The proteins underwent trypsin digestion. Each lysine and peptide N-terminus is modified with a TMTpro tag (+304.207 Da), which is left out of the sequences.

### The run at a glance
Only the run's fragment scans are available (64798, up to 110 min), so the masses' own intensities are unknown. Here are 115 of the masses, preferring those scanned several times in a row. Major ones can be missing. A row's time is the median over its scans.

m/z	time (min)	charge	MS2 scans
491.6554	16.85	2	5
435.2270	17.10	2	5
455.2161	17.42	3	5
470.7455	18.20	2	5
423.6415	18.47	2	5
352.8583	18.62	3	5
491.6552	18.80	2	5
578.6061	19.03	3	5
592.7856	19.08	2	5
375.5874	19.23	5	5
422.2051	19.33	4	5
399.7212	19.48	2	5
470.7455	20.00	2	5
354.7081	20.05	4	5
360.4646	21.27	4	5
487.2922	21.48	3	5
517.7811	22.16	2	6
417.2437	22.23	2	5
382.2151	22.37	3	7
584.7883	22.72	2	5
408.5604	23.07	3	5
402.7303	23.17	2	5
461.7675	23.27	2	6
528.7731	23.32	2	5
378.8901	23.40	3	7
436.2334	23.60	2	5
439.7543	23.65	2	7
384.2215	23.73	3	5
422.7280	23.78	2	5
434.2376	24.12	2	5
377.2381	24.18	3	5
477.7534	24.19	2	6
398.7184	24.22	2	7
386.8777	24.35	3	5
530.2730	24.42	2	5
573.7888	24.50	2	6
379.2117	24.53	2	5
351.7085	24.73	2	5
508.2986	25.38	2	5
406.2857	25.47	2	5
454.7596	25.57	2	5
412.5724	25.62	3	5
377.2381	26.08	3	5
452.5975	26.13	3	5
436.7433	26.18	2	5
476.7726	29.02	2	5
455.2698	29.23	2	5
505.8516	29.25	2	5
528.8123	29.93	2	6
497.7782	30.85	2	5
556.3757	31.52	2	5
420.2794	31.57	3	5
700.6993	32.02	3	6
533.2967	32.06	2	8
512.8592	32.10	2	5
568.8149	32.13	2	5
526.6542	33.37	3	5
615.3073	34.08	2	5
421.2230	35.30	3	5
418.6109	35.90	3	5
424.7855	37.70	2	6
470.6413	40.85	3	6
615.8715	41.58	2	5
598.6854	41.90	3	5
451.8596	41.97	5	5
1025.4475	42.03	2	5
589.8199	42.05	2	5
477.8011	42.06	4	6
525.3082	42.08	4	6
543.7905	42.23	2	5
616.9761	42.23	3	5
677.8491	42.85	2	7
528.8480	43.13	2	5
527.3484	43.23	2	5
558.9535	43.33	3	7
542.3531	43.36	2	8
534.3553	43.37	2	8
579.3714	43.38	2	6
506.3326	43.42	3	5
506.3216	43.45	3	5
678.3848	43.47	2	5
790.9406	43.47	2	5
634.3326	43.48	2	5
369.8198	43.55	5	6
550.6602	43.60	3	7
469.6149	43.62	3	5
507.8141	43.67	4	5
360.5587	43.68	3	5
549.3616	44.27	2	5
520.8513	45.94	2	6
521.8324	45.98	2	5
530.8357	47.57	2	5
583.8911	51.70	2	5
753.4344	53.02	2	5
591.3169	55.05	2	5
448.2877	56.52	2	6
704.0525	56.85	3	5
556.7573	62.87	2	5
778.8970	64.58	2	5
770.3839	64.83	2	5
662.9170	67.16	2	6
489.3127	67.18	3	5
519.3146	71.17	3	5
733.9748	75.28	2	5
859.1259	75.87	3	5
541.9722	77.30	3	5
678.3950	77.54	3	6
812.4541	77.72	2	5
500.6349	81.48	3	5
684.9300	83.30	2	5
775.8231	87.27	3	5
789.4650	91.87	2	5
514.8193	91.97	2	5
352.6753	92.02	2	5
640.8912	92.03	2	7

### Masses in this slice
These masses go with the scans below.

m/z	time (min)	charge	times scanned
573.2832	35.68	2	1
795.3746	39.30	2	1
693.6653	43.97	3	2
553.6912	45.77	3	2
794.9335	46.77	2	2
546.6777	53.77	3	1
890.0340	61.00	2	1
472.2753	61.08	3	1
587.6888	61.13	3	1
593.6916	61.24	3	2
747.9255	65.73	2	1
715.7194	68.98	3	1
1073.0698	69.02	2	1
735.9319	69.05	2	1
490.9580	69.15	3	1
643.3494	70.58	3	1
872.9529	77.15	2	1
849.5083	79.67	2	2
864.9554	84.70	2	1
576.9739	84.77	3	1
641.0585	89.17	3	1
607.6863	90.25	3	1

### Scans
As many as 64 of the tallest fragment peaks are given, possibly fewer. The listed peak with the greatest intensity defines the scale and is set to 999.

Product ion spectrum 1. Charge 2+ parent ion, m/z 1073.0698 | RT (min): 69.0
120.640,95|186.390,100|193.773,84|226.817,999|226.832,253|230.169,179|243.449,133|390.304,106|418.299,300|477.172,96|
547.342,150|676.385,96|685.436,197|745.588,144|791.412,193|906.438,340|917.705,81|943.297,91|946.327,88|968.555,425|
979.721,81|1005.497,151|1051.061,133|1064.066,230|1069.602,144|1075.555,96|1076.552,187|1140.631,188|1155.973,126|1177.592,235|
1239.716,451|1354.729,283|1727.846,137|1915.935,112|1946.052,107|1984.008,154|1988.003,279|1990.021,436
Fragment ions:
m/z 685.44: y6
m/z 968.56: y9
m/z 1069.60: y10
m/z 1140.63: y11
m/z 1239.72: y12
m/z 1354.73: y13
m/z 1727.85: y16
m/z 418.30: b1
m/z 547.34: b2
m/z 676.39: b3
m/z 791.41: b4
m/z 906.44: b5
m/z 1076.55: b7
m/z 1177.59: b8
m/z 390.30: a1
m/z 1064.07: precursor-18^2
Proposed sequence: LEEDDVATPGEGQVLLR (confidence 99%)

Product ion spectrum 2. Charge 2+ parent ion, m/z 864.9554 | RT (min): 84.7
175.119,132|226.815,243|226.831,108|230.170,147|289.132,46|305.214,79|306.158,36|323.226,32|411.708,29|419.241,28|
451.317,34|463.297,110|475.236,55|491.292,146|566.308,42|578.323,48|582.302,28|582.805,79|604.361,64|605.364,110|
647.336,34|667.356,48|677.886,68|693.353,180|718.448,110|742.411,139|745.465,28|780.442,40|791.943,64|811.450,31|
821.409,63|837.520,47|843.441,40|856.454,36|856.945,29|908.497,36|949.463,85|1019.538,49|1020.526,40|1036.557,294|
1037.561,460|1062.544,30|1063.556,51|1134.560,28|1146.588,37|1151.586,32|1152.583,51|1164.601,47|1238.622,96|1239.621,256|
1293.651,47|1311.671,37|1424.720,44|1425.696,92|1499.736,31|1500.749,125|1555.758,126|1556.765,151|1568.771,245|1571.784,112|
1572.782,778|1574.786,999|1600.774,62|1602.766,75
Fragment ions:
m/z 175.12: y1
m/z 306.16: y2
m/z 419.24: y3
m/z 566.31: y4
m/z 667.36: y5
m/z 780.44: y6
m/z 908.50: y7
m/z 1036.56: y8
m/z 1151.59: y9
m/z 1238.62: y10
m/z 491.29: b1
m/z 578.32: b2
m/z 693.35: b3
m/z 821.41: b4
m/z 949.46: b5
m/z 1062.54: b6
m/z 289.13: y2-17
m/z 1019.54: y8-17
m/z 1134.56: y9-17
m/z 1293.65: b8-17
m/z 463.30: a1
m/z 305.21: cleaved tag
Proposed sequence: WSDQQLTFLMR (confidence 99%)

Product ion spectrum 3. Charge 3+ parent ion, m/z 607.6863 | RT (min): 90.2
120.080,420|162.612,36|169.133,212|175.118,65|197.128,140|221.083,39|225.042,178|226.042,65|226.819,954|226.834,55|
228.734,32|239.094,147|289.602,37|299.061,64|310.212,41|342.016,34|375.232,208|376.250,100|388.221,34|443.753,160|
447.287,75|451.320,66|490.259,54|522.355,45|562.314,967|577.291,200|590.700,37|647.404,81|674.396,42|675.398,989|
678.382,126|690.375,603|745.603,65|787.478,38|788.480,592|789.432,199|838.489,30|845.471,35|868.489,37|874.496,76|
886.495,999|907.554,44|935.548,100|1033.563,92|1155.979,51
Fragment ions:
m/z 175.12: y1
m/z 375.23: y3
m/z 490.26: y4
m/z 577.29: y5
m/z 690.38: y6
m/z 886.50: y8
m/z 443.75: y8^2
m/z 1033.56: y9
m/z 376.25: b1
m/z 447.29: b2
m/z 562.31: b3
m/z 675.40: b4
m/z 788.48: b5
m/z 935.55: b6
m/z 868.49: y8-18
m/z 647.40: a4
m/z 907.55: a6
m/z 169.13: int(PV-28)
m/z 197.13: int(PV)
m/z 310.21: int(PVI)
m/z 120.08: F immonium
Proposed sequence: AADILFPVISDSIR (confidence 99%)

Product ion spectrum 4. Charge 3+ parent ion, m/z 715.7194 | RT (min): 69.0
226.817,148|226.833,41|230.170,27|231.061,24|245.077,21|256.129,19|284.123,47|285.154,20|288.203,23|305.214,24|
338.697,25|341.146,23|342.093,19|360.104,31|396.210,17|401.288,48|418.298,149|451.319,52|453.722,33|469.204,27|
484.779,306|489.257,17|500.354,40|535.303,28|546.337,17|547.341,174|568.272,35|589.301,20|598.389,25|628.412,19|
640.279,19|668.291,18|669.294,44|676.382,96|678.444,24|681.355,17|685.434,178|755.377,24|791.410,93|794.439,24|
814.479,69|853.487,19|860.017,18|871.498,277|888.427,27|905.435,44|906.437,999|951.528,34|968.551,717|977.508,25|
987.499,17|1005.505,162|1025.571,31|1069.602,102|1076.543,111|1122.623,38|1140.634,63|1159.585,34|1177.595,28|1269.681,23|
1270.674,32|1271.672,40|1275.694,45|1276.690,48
The same neutral mass as scan 1, in a different charge state and at about the same time. Shared peaks include that scan's b4, b5, b7, b8, y6, y9, y10 and y11.
Fragment ions:
m/z 288.20: y2
m/z 401.29: y3
m/z 500.35: y4
m/z 628.41: y5
m/z 685.43: y6
m/z 814.48: y7
m/z 871.50: y8
m/z 968.55: y9
m/z 484.78: y9^2
m/z 1069.60: y10
m/z 535.30: y10^2
m/z 1140.63: y11
m/z 418.30: b1
m/z 547.34: b2
m/z 676.38: b3
m/z 791.41: b4
m/z 906.44: b5
m/z 1005.51: b6
m/z 1076.54: b7
m/z 1177.60: b8
m/z 853.49: y8-18
m/z 951.53: y9-17
m/z 1122.62: y11-18
m/z 888.43: b5-18
m/z 987.50: b6-18
m/z 1159.59: b8-18
m/z 977.51: a6
m/z 231.06: int(DD)
m/z 245.08: int(ED)
m/z 256.13: int(TPG)
m/z 284.12: int(PGE)
m/z 285.15: int(GQV)
m/z 341.15: int(PGEG)
m/z 342.09: int(EDD-18)
m/z 360.10: int(EDD)
m/z 469.20: int(PGEGQ)
m/z 568.27: int(PGEGQV)
m/z 305.21: cleaved tag
Proposed sequence: LEEDDVATPGEGQVLLR (confidence 99%)

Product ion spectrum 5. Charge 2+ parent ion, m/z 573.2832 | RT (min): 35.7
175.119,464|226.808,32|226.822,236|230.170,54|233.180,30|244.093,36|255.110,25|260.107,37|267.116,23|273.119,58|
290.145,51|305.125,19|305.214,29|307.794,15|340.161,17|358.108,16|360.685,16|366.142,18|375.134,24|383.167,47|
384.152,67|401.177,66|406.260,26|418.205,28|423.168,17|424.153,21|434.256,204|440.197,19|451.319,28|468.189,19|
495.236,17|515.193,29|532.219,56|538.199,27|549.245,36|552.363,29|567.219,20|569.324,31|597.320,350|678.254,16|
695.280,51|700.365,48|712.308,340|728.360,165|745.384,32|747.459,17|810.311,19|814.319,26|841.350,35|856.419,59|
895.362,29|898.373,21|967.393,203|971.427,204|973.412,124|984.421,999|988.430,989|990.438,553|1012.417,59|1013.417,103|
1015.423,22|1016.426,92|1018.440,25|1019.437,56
Fragment ions:
m/z 175.12: y1
m/z 290.15: y2
m/z 418.21: y4
m/z 712.31: y6
m/z 434.26: b1
m/z 728.36: b3
m/z 856.42: b5
m/z 273.12: y2-17
m/z 401.18: y4-17
m/z 695.28: y6-17
m/z 406.26: a1
m/z 700.37: a3
m/z 244.09: int(AGD)
m/z 423.17: int(FM[+15.9949]AG)
m/z 305.21: cleaved tag
Proposed sequence: EFM[+15.9949]AGDR (confidence 95%)

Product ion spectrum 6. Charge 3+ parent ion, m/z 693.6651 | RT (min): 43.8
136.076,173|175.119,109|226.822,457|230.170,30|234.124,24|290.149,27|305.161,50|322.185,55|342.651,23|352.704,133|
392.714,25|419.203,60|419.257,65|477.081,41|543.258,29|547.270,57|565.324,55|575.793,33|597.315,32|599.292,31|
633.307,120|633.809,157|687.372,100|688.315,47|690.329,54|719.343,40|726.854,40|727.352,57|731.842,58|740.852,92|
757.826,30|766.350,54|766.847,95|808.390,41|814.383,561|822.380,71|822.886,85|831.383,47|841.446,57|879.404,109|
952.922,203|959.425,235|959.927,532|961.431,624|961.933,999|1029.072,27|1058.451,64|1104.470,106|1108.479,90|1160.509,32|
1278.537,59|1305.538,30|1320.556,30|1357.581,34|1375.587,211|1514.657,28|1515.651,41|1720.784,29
Fragment ions:
m/z 175.12: y1
m/z 322.19: y2
m/z 599.29: y4
m/z 814.38: y7
m/z 1058.45: y9
m/z 1278.54: y11
m/z 1375.59: y12
m/z 766.35: y13^2
m/z 419.26: b1
m/z 352.70: b3^2
m/z 575.79: b7^2
m/z 633.31: b8^2
m/z 690.33: b10^2
m/z 740.85: b11^2
m/z 822.38: b12^2
m/z 879.40: b13^2
m/z 305.16: y2-17
m/z 419.20: y3-17
m/z 1357.58: y12-18
m/z 1514.66: y13-17
m/z 687.37: b3-17
m/z 392.71: b4-17^2
m/z 841.45: b5-17
m/z 731.84: b11-18^2
m/z 136.08: Y immonium
m/z 633.81: b8^2 iso1
m/z 766.85: y13^2 iso1
m/z 822.89: b12^2 iso1
m/z 1515.65: y13-17 iso1
Proposed sequence: NERPGYEN[+0.9840]GGTYNFR (confidence 99%)

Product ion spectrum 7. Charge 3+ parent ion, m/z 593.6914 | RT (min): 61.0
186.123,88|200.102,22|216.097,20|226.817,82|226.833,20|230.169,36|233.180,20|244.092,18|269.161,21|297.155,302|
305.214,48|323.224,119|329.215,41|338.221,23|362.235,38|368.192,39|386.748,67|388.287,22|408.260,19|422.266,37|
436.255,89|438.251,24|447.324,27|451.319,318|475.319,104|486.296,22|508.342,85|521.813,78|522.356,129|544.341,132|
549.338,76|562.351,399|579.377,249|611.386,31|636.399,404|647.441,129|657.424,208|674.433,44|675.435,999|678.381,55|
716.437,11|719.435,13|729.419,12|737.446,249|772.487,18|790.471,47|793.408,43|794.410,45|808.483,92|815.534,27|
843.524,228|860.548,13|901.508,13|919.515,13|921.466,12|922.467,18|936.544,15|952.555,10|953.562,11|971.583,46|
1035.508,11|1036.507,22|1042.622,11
Fragment ions:
m/z 451.32: y1
m/z 522.36: y2
m/z 579.38: y3
m/z 636.40: y4
m/z 737.45: y5
m/z 808.48: y6
m/z 936.54: y7
m/z 362.24: b1
m/z 475.32: b2
m/z 562.35: b3
m/z 675.44: b4
m/z 772.49: b5
m/z 843.52: b6
m/z 971.58: b7
m/z 1042.62: b8
m/z 719.44: y5-18
m/z 790.47: y6-18
m/z 919.52: y7-17
m/z 544.34: b3-18
m/z 657.42: b4-18
m/z 447.32: a2
m/z 647.44: a4
m/z 815.53: a6
m/z 200.10: int(AQ)
m/z 216.10: int(TGG)
m/z 297.16: int(PAQ)
m/z 368.19: int(PAQA)
m/z 305.21: cleaved tag
Proposed sequence: GISLPAQATGGAK (confidence 99%)

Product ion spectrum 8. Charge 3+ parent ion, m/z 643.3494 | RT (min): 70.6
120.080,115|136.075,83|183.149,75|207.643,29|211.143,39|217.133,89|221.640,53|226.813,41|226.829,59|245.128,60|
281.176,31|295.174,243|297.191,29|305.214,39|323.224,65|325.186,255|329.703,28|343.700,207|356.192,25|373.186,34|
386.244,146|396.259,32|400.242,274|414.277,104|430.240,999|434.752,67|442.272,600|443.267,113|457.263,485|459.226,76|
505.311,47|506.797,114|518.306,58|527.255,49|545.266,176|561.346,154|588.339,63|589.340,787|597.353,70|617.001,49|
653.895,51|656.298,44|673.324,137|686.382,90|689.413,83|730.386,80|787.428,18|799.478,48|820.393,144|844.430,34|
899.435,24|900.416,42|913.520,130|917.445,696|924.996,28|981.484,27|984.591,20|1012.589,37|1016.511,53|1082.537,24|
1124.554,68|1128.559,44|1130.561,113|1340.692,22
Fragment ions:
m/z 430.24: y4
m/z 442.27: b1
m/z 221.64: b1^2
m/z 589.34: b2
m/z 295.17: b2^2
m/z 343.70: b3^2
m/z 799.48: b4
m/z 400.24: b4^2
m/z 913.52: b5
m/z 457.26: b5^2
m/z 1012.59: b6
m/z 506.80: b6^2
m/z 356.19: y3-17
m/z 527.26: y5-17
m/z 899.44: y8-17
m/z 414.28: a1
m/z 561.35: a2
m/z 984.59: a6
m/z 183.15: int(PL-28)
m/z 211.14: int(PL)
m/z 217.13: int(FP-28)
m/z 245.13: int(FP)
m/z 325.19: int(PLN)
m/z 373.19: int(PFQ)
m/z 120.08: F immonium
m/z 305.21: cleaved tag
Proposed sequence: HFPLNVPFQNGPTR (confidence 85%)

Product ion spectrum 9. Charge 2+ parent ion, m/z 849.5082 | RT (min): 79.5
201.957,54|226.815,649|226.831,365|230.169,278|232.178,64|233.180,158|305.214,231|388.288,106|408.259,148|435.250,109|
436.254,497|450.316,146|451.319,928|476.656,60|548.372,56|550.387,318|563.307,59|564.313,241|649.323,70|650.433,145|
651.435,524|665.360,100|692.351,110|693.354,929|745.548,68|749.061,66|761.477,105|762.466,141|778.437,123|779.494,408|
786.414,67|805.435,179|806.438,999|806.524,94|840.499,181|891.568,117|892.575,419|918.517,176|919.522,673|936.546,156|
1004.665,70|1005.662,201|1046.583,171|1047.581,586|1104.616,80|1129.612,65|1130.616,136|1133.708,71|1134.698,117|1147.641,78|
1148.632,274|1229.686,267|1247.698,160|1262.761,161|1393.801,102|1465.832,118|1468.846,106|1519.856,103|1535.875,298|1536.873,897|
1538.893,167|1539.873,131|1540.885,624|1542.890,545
Fragment ions:
m/z 451.32: y1
m/z 550.39: y2
m/z 651.44: y3
m/z 779.49: y4
m/z 892.58: y5
m/z 1005.66: y6
m/z 1134.70: y7
m/z 1262.76: y8
m/z 436.25: b1
m/z 564.31: b2
m/z 693.35: b3
m/z 806.44: b4
m/z 919.52: b5
m/z 1047.58: b6
m/z 1148.63: b7
m/z 1247.70: b8
m/z 761.48: y4-18
m/z 762.47: y4-17
m/z 1130.62: b7-18
m/z 1229.69: b8-18
m/z 408.26: a1
m/z 665.36: a3
m/z 840.50: precursor-18^2
m/z 305.21: cleaved tag
Proposed sequence: MQEILQTVK (confidence 99%)

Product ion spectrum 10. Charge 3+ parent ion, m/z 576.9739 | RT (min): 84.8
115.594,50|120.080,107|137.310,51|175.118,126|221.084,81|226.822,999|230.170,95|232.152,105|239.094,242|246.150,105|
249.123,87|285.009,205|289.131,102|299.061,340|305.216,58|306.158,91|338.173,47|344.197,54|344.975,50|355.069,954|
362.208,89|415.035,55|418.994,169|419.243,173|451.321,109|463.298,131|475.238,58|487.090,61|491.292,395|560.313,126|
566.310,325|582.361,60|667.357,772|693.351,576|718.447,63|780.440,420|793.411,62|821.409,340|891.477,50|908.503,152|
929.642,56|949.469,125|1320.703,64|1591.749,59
The same neutral mass as scan 2, in a different charge state and at about the same time. The peaks in common include that scan's b5, y1, y2, y3, y4, y5, y6 and y7.
Fragment ions:
m/z 175.12: y1
m/z 306.16: y2
m/z 419.24: y3
m/z 566.31: y4
m/z 667.36: y5
m/z 780.44: y6
m/z 908.50: y7
m/z 491.29: b1
m/z 693.35: b3
m/z 821.41: b4
m/z 949.47: b5
m/z 289.13: y2-17
m/z 891.48: y7-17
m/z 560.31: b2-18
m/z 463.30: a1
m/z 793.41: a4
m/z 249.12: int(TF)
m/z 344.20: int(LTF-18)
m/z 362.21: int(LTF)
m/z 120.08: F immonium
m/z 305.22: cleaved tag
Proposed sequence: WSDQQLTFLMR (confidence 99%)

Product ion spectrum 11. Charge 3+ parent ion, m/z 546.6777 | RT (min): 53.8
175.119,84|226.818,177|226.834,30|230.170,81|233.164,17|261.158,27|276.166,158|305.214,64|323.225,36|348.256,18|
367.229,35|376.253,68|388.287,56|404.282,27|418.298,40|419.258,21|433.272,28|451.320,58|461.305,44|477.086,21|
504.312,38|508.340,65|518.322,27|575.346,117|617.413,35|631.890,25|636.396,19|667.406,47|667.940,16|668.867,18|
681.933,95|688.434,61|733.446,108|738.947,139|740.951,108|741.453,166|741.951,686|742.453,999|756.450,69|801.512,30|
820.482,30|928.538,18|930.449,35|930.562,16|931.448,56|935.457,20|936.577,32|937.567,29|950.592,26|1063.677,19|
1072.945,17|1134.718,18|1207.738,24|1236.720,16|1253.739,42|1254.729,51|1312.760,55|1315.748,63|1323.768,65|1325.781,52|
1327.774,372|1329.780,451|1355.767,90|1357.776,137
Fragment ions:
m/z 175.12: y1
m/z 276.17: y2
m/z 419.26: y4^2
m/z 950.59: y5
m/z 1063.68: y6
m/z 1134.72: y7
m/z 631.89: y8^2
m/z 376.25: b1
m/z 504.31: b2
m/z 575.35: b3
m/z 688.43: b4
m/z 801.51: b5
m/z 617.41: b6^2
m/z 681.93: b7^2
m/z 820.48: y4-17
m/z 348.26: a1
m/z 305.21: cleaved tag
Proposed sequence: AQALLKETR (confidence 90%)

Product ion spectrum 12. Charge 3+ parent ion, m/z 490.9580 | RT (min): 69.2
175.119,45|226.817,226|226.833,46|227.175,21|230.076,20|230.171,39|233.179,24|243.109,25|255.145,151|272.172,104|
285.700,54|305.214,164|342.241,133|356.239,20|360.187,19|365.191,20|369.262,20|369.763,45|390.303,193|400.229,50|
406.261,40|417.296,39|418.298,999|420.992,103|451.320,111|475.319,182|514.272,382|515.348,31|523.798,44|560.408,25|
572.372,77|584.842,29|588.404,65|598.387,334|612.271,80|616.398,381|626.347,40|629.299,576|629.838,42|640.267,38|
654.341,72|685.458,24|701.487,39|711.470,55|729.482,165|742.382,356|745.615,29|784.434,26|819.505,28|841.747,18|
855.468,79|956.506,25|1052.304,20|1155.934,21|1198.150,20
Fragment ions:
m/z 175.12: y1
m/z 272.17: y2
m/z 400.23: y3
m/z 514.27: y4
m/z 629.30: y5
m/z 742.38: y6
m/z 855.47: y7
m/z 956.51: y8
m/z 418.30: b1
m/z 515.35: b2
m/z 616.40: b3
m/z 729.48: b4
m/z 255.15: y2-17
m/z 612.27: y5-17
m/z 598.39: b3-18
m/z 711.47: b4-18
m/z 390.30: a1
m/z 588.40: a3
m/z 701.49: a4
m/z 227.18: int(LI)
m/z 230.08: int(DN)
m/z 243.11: int(NQ)
m/z 654.34: int(PTLIDN)
m/z 305.21: cleaved tag
Proposed sequence: LPTLIDNQPR (confidence 99%)

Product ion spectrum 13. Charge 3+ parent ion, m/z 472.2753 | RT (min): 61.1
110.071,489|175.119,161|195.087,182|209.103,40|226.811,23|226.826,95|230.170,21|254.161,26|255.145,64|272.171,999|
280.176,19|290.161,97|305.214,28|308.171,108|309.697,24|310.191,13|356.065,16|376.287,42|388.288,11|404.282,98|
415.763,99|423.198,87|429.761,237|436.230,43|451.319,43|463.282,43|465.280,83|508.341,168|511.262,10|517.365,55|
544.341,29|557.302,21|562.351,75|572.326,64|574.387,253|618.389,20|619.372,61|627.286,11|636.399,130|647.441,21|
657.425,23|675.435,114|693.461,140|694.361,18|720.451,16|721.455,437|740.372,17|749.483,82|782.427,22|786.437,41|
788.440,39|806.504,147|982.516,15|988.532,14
Fragment ions:
m/z 175.12: y1
m/z 272.17: y2
m/z 557.30: y5
m/z 694.36: y6
m/z 404.28: b1
m/z 517.37: b2
m/z 574.39: b3
m/z 721.46: b4
m/z 429.76: b5^2
m/z 465.28: b6^2
m/z 572.33: b8^2
m/z 254.16: y2-18
m/z 255.15: y2-17
m/z 376.29: a1
m/z 693.46: a4
m/z 209.10: int(HA)
m/z 308.17: int(HAV)
m/z 423.20: int(HAVD)
m/z 110.07: H immonium
m/z 305.21: cleaved tag
Proposed sequence: VLGFHAVDPR (confidence 99%)

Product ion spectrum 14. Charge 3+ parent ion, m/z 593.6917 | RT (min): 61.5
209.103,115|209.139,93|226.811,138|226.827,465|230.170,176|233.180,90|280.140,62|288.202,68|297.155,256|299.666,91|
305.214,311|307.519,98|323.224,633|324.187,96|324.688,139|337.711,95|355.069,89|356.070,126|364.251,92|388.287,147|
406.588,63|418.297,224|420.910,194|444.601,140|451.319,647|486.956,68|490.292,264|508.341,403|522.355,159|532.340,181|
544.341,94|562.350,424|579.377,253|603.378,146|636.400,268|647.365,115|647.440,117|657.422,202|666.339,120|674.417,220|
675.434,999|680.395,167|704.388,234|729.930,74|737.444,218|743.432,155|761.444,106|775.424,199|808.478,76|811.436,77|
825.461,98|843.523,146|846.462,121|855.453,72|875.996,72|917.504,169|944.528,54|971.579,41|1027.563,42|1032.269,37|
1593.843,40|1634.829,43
Same precursor as scan 7. The peaks in common include scan 7's b6, b7, y1, y2, y3, y4, y5 and y6.
Fragment ions:
m/z 451.32: y1
m/z 522.36: y2
m/z 579.38: y3
m/z 636.40: y4
m/z 737.44: y5
m/z 808.48: y6
m/z 562.35: b3
m/z 675.43: b4
m/z 843.52: b6
m/z 971.58: b7
m/z 544.34: b3-18
m/z 657.42: b4-18
m/z 647.44: a4
m/z 297.16: int(PAQ)
m/z 305.21: cleaved tag
Proposed sequence: GISLPAQATGGAK (confidence 98%)

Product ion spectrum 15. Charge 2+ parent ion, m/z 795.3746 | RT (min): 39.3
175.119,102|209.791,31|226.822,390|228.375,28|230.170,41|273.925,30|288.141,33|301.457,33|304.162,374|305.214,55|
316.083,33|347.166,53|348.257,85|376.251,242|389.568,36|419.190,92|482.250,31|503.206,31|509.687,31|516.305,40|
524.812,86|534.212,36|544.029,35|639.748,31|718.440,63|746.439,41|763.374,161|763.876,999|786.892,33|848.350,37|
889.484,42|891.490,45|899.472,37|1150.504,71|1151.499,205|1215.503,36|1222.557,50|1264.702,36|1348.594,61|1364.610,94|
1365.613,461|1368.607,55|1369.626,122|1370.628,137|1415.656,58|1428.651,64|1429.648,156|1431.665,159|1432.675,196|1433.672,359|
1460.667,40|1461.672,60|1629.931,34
Fragment ions:
m/z 175.12: y1
m/z 304.16: y2
m/z 419.19: y3
m/z 534.21: y4
m/z 376.25: b1
m/z 746.44: b5
m/z 1150.50: y10-64
m/z 348.26: a1
m/z 718.44: a5
m/z 763.37: precursor-64^2
m/z 305.21: cleaved tag
Proposed sequence: APSSVM[+15.9949]YDDER (confidence 99%)

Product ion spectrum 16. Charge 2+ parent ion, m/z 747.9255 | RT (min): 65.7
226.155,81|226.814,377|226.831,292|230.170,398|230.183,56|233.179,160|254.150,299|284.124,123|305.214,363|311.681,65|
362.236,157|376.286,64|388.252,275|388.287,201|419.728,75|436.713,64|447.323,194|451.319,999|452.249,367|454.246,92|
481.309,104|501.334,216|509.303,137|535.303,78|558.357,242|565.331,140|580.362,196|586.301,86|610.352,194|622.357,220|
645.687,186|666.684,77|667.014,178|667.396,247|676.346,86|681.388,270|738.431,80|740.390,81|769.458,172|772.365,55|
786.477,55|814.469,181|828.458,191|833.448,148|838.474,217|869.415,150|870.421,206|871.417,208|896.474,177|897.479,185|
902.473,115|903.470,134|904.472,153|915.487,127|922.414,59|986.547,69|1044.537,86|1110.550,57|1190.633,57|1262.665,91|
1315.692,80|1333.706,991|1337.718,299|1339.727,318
Fragment ions:
m/z 451.32: y1
m/z 580.36: y2
m/z 667.40: y3
m/z 814.47: y4
m/z 986.55: y6
m/z 362.24: b1
m/z 509.30: b2
m/z 610.35: b3
m/z 681.39: b4
m/z 828.46: b5
m/z 915.49: b6
m/z 1044.54: b7
m/z 897.48: b6-18
m/z 481.31: a2
m/z 305.21: cleaved tag
Proposed sequence: GFTAFSEK (confidence 99%)

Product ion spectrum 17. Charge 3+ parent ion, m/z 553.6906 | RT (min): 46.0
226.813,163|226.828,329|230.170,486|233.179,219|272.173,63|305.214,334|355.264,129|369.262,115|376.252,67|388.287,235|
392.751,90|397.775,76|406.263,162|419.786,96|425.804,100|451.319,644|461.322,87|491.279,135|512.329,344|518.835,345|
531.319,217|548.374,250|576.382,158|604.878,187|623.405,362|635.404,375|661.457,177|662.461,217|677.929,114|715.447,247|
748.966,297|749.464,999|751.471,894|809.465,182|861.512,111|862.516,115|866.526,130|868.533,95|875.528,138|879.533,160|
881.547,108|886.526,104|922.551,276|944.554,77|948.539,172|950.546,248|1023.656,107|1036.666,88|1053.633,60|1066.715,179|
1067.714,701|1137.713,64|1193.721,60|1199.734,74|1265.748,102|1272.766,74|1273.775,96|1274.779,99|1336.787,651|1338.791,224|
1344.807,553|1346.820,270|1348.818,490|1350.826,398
Fragment ions:
m/z 451.32: y1
m/z 623.41: y3
m/z 809.47: y5
m/z 922.55: y6
m/z 369.26: b1^2
m/z 425.80: b2^2
m/z 461.32: b3^2
m/z 1036.67: b4
m/z 518.84: b4^2
m/z 1137.71: b5
m/z 604.88: b6^2
m/z 305.21: cleaved tag
Proposed sequence: KLADTAK (confidence 99%)

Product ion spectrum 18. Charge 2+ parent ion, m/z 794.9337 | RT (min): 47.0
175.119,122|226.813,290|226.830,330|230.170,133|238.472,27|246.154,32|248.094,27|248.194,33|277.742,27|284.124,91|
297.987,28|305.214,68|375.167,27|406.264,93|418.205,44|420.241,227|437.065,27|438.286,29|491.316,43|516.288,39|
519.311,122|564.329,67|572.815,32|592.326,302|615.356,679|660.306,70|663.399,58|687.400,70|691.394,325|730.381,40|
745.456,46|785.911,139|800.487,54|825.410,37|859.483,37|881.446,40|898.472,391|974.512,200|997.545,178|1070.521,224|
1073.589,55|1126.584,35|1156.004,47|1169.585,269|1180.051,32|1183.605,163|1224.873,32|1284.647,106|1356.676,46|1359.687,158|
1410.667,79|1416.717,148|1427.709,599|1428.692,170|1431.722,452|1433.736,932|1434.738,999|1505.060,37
Fragment ions:
m/z 175.12: y1
m/z 246.15: y2
m/z 516.29: y5
m/z 615.36: y6
m/z 730.38: y7
m/z 898.47: y9
m/z 997.55: y10
m/z 1126.58: y11
m/z 1183.61: y12
m/z 406.26: b1
m/z 592.33: b3
m/z 691.39: b4
m/z 859.48: b6
m/z 974.51: b7
m/z 1073.59: b8
m/z 881.45: y9-17
m/z 564.33: a3
m/z 663.40: a4
m/z 284.12: int(PAD)
m/z 305.21: cleaved tag
Proposed sequence: TGEVPADVAAQAR (confidence 99%)
Likely interfering peptide: DVPAIEQNAGDR [z=2] - y4 418.21, b2 519.31, y6 660.31, b4 687.40, b5 800.49, y10 1070.52, y11 1169.59

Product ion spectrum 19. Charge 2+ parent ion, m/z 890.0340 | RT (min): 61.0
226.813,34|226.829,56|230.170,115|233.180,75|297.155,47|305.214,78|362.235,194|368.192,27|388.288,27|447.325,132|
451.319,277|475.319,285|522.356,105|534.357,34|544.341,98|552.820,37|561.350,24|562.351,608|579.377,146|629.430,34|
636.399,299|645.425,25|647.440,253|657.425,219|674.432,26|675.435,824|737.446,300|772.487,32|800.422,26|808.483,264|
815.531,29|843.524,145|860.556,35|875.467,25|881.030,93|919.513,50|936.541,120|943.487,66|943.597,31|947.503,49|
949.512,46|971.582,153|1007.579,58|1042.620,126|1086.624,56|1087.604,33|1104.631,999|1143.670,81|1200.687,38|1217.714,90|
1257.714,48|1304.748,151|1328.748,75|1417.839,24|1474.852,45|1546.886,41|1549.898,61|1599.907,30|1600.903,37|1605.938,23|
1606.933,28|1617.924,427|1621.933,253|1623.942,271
Same neutral mass as scan 14, at another charge. Shared peaks include that scan's b6, b7, y1, y2, y3, y4, y5 and y6.
Fragment ions:
m/z 451.32: y1
m/z 522.36: y2
m/z 579.38: y3
m/z 636.40: y4
m/z 737.45: y5
m/z 808.48: y6
m/z 936.54: y7
m/z 1007.58: y8
m/z 1104.63: y9
m/z 552.82: y9^2
m/z 1217.71: y10
m/z 1304.75: y11
m/z 1417.84: y12
m/z 362.24: b1
m/z 475.32: b2
m/z 562.35: b3
m/z 675.44: b4
m/z 772.49: b5
m/z 843.52: b6
m/z 971.58: b7
m/z 1042.62: b8
m/z 1143.67: b9
m/z 1200.69: b10
m/z 1257.71: b11
m/z 1328.75: b12
m/z 919.51: y7-17
m/z 1086.62: y9-18
m/z 1087.60: y9-17
m/z 544.34: b3-18
m/z 657.43: b4-18
m/z 447.33: a2
m/z 534.36: a3
m/z 647.44: a4
m/z 815.53: a6
m/z 881.03: precursor-18^2
m/z 297.16: int(PAQ)
m/z 368.19: int(PAQA)
m/z 305.21: cleaved tag
Proposed sequence: GISLPAQATGGAK (confidence 99%)

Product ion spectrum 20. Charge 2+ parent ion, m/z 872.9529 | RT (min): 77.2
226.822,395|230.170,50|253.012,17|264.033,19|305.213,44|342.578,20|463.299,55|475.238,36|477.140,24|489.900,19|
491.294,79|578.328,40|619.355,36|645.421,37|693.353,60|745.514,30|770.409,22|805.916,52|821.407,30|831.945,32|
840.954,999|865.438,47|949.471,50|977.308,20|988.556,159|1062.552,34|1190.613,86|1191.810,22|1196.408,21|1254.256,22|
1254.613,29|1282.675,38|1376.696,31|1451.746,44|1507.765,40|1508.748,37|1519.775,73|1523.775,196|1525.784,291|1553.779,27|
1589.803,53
Against scan 10, this peptide measures about 15.99 Da heavier. Recurring here: that scan's b1, b3, b4 and b5.
Fragment ions:
m/z 1254.61: y10
m/z 491.29: b1
m/z 578.33: b2
m/z 693.35: b3
m/z 821.41: b4
m/z 949.47: b5
m/z 1062.55: b6
m/z 619.36: y5-64
m/z 988.56: y8-64
m/z 1190.61: y10-64
m/z 463.30: a1
m/z 840.95: precursor-64^2
m/z 305.21: cleaved tag
Proposed sequence: WSDQQLTFLM[+15.9949]R (confidence 90%)

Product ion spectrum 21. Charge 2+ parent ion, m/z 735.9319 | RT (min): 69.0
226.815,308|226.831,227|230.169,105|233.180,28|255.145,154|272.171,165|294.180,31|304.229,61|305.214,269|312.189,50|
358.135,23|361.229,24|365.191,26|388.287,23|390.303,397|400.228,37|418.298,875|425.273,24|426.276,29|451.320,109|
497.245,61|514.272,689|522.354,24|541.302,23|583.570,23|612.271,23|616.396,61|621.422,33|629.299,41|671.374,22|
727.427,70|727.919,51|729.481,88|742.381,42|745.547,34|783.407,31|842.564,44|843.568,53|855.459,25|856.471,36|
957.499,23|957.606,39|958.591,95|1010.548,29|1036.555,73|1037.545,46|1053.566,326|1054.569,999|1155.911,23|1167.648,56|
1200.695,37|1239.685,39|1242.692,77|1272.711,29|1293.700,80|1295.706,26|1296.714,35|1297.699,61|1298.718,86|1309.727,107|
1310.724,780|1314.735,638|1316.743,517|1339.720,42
Same neutral mass as scan 12, at another charge and at about the same time. The peaks in common include that scan's b3, b4, y2, y3, y4, y5, y6 and y7.
Fragment ions:
m/z 272.17: y2
m/z 400.23: y3
m/z 514.27: y4
m/z 629.30: y5
m/z 742.38: y6
m/z 855.46: y7
m/z 1053.57: y9
m/z 418.30: b1
m/z 616.40: b3
m/z 729.48: b4
m/z 842.56: b5
m/z 255.15: y2-17
m/z 497.25: y4-17
m/z 612.27: y5-17
m/z 390.30: a1
m/z 294.18: int(PTL-18)
m/z 312.19: int(PTL)
m/z 358.14: int(DNQ)
m/z 425.27: int(PTLI)
m/z 305.21: cleaved tag
Proposed sequence: LPTLIDNQPR (confidence 99%)

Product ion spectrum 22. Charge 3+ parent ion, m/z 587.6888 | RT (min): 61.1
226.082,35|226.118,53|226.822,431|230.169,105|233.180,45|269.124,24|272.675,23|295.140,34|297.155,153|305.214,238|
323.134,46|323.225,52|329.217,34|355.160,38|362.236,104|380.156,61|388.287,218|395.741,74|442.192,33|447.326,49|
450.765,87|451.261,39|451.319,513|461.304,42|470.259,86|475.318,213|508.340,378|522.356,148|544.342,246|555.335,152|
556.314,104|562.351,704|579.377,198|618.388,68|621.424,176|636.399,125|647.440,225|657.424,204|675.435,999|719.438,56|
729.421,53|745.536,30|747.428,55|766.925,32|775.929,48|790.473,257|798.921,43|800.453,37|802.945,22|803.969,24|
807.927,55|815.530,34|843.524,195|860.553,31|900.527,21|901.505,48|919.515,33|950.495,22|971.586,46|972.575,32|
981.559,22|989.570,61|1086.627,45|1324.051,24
Relative to scan 7, the neutral mass is about 18.01 Da lighter. Recurring here: scan 7's b3, b4, b6, b7, y1, y2, y3 and y4. Shifted by that mass: scan 7's y5 to 719.44, y6 to 790.47.
Fragment ions:
m/z 451.32: y1
m/z 522.36: y2
m/z 579.38: y3
m/z 636.40: y4
m/z 719.44: y5
m/z 790.47: y6
m/z 395.74: y6^2
m/z 989.57: y8
m/z 1086.63: y9
m/z 362.24: b1
m/z 475.32: b2
m/z 562.35: b3
m/z 675.44: b4
m/z 843.52: b6
m/z 971.59: b7
m/z 618.39: y4-18
m/z 900.53: y7-18
m/z 901.51: y7-17
m/z 450.77: y7-18^2
m/z 544.34: b3-18
m/z 657.42: b4-18
m/z 447.33: a2
m/z 647.44: a4
m/z 815.53: a6
m/z 269.12: int(AT[-18.0106]GG)
m/z 297.16: int(PAQ)
m/z 305.21: cleaved tag
Proposed sequence: GISLPAQAT[-18.0106]GGAK (confidence 90%)

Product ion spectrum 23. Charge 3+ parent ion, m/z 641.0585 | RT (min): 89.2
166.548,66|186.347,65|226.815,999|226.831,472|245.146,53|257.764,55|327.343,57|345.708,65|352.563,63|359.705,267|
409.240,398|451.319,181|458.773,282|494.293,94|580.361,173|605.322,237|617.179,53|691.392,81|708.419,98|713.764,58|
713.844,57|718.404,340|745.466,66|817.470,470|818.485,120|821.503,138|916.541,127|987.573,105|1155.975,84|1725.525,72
Fragment ions:
m/z 451.32: y1
m/z 580.36: y2
m/z 708.42: y3
m/z 821.50: y4
m/z 605.32: b3
m/z 718.40: b4
m/z 817.47: b5
m/z 916.54: b6
m/z 987.57: b7
m/z 691.39: y3-17
m/z 345.71: y3-18^2
Proposed sequence: ANDIVVALLQEK (confidence 99%)

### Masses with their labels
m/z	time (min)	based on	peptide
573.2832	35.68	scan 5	EFM[+15.9949]AGDR
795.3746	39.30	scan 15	APSSVM[+15.9949]YDDER
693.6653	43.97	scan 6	NERPGYEN[+0.9840]GGTYNFR
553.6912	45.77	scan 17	KLADTAK
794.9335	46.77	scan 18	TGEVPADVAAQAR
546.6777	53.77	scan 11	AQALLKETR
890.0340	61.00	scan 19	GISLPAQATGGAK
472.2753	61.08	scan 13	VLGFHAVDPR
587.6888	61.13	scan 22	GISLPAQAT[-18.0106]GGAK
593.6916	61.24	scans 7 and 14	GISLPAQATGGAK
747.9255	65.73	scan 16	GFTAFSEK
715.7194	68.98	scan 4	LEEDDVATPGEGQVLLR
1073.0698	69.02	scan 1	LEEDDVATPGEGQVLLR
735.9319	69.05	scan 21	LPTLIDNQPR
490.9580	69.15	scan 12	LPTLIDNQPR
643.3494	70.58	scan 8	HFPLNVPFQNGPTR
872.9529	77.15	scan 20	WSDQQLTFLM[+15.9949]R
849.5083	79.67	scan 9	MQEILQTVK
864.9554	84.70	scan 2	WSDQQLTFLMR
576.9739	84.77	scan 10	WSDQQLTFLMR
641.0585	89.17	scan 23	ANDIVVALLQEK
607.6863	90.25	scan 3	AADILFPVISDSIR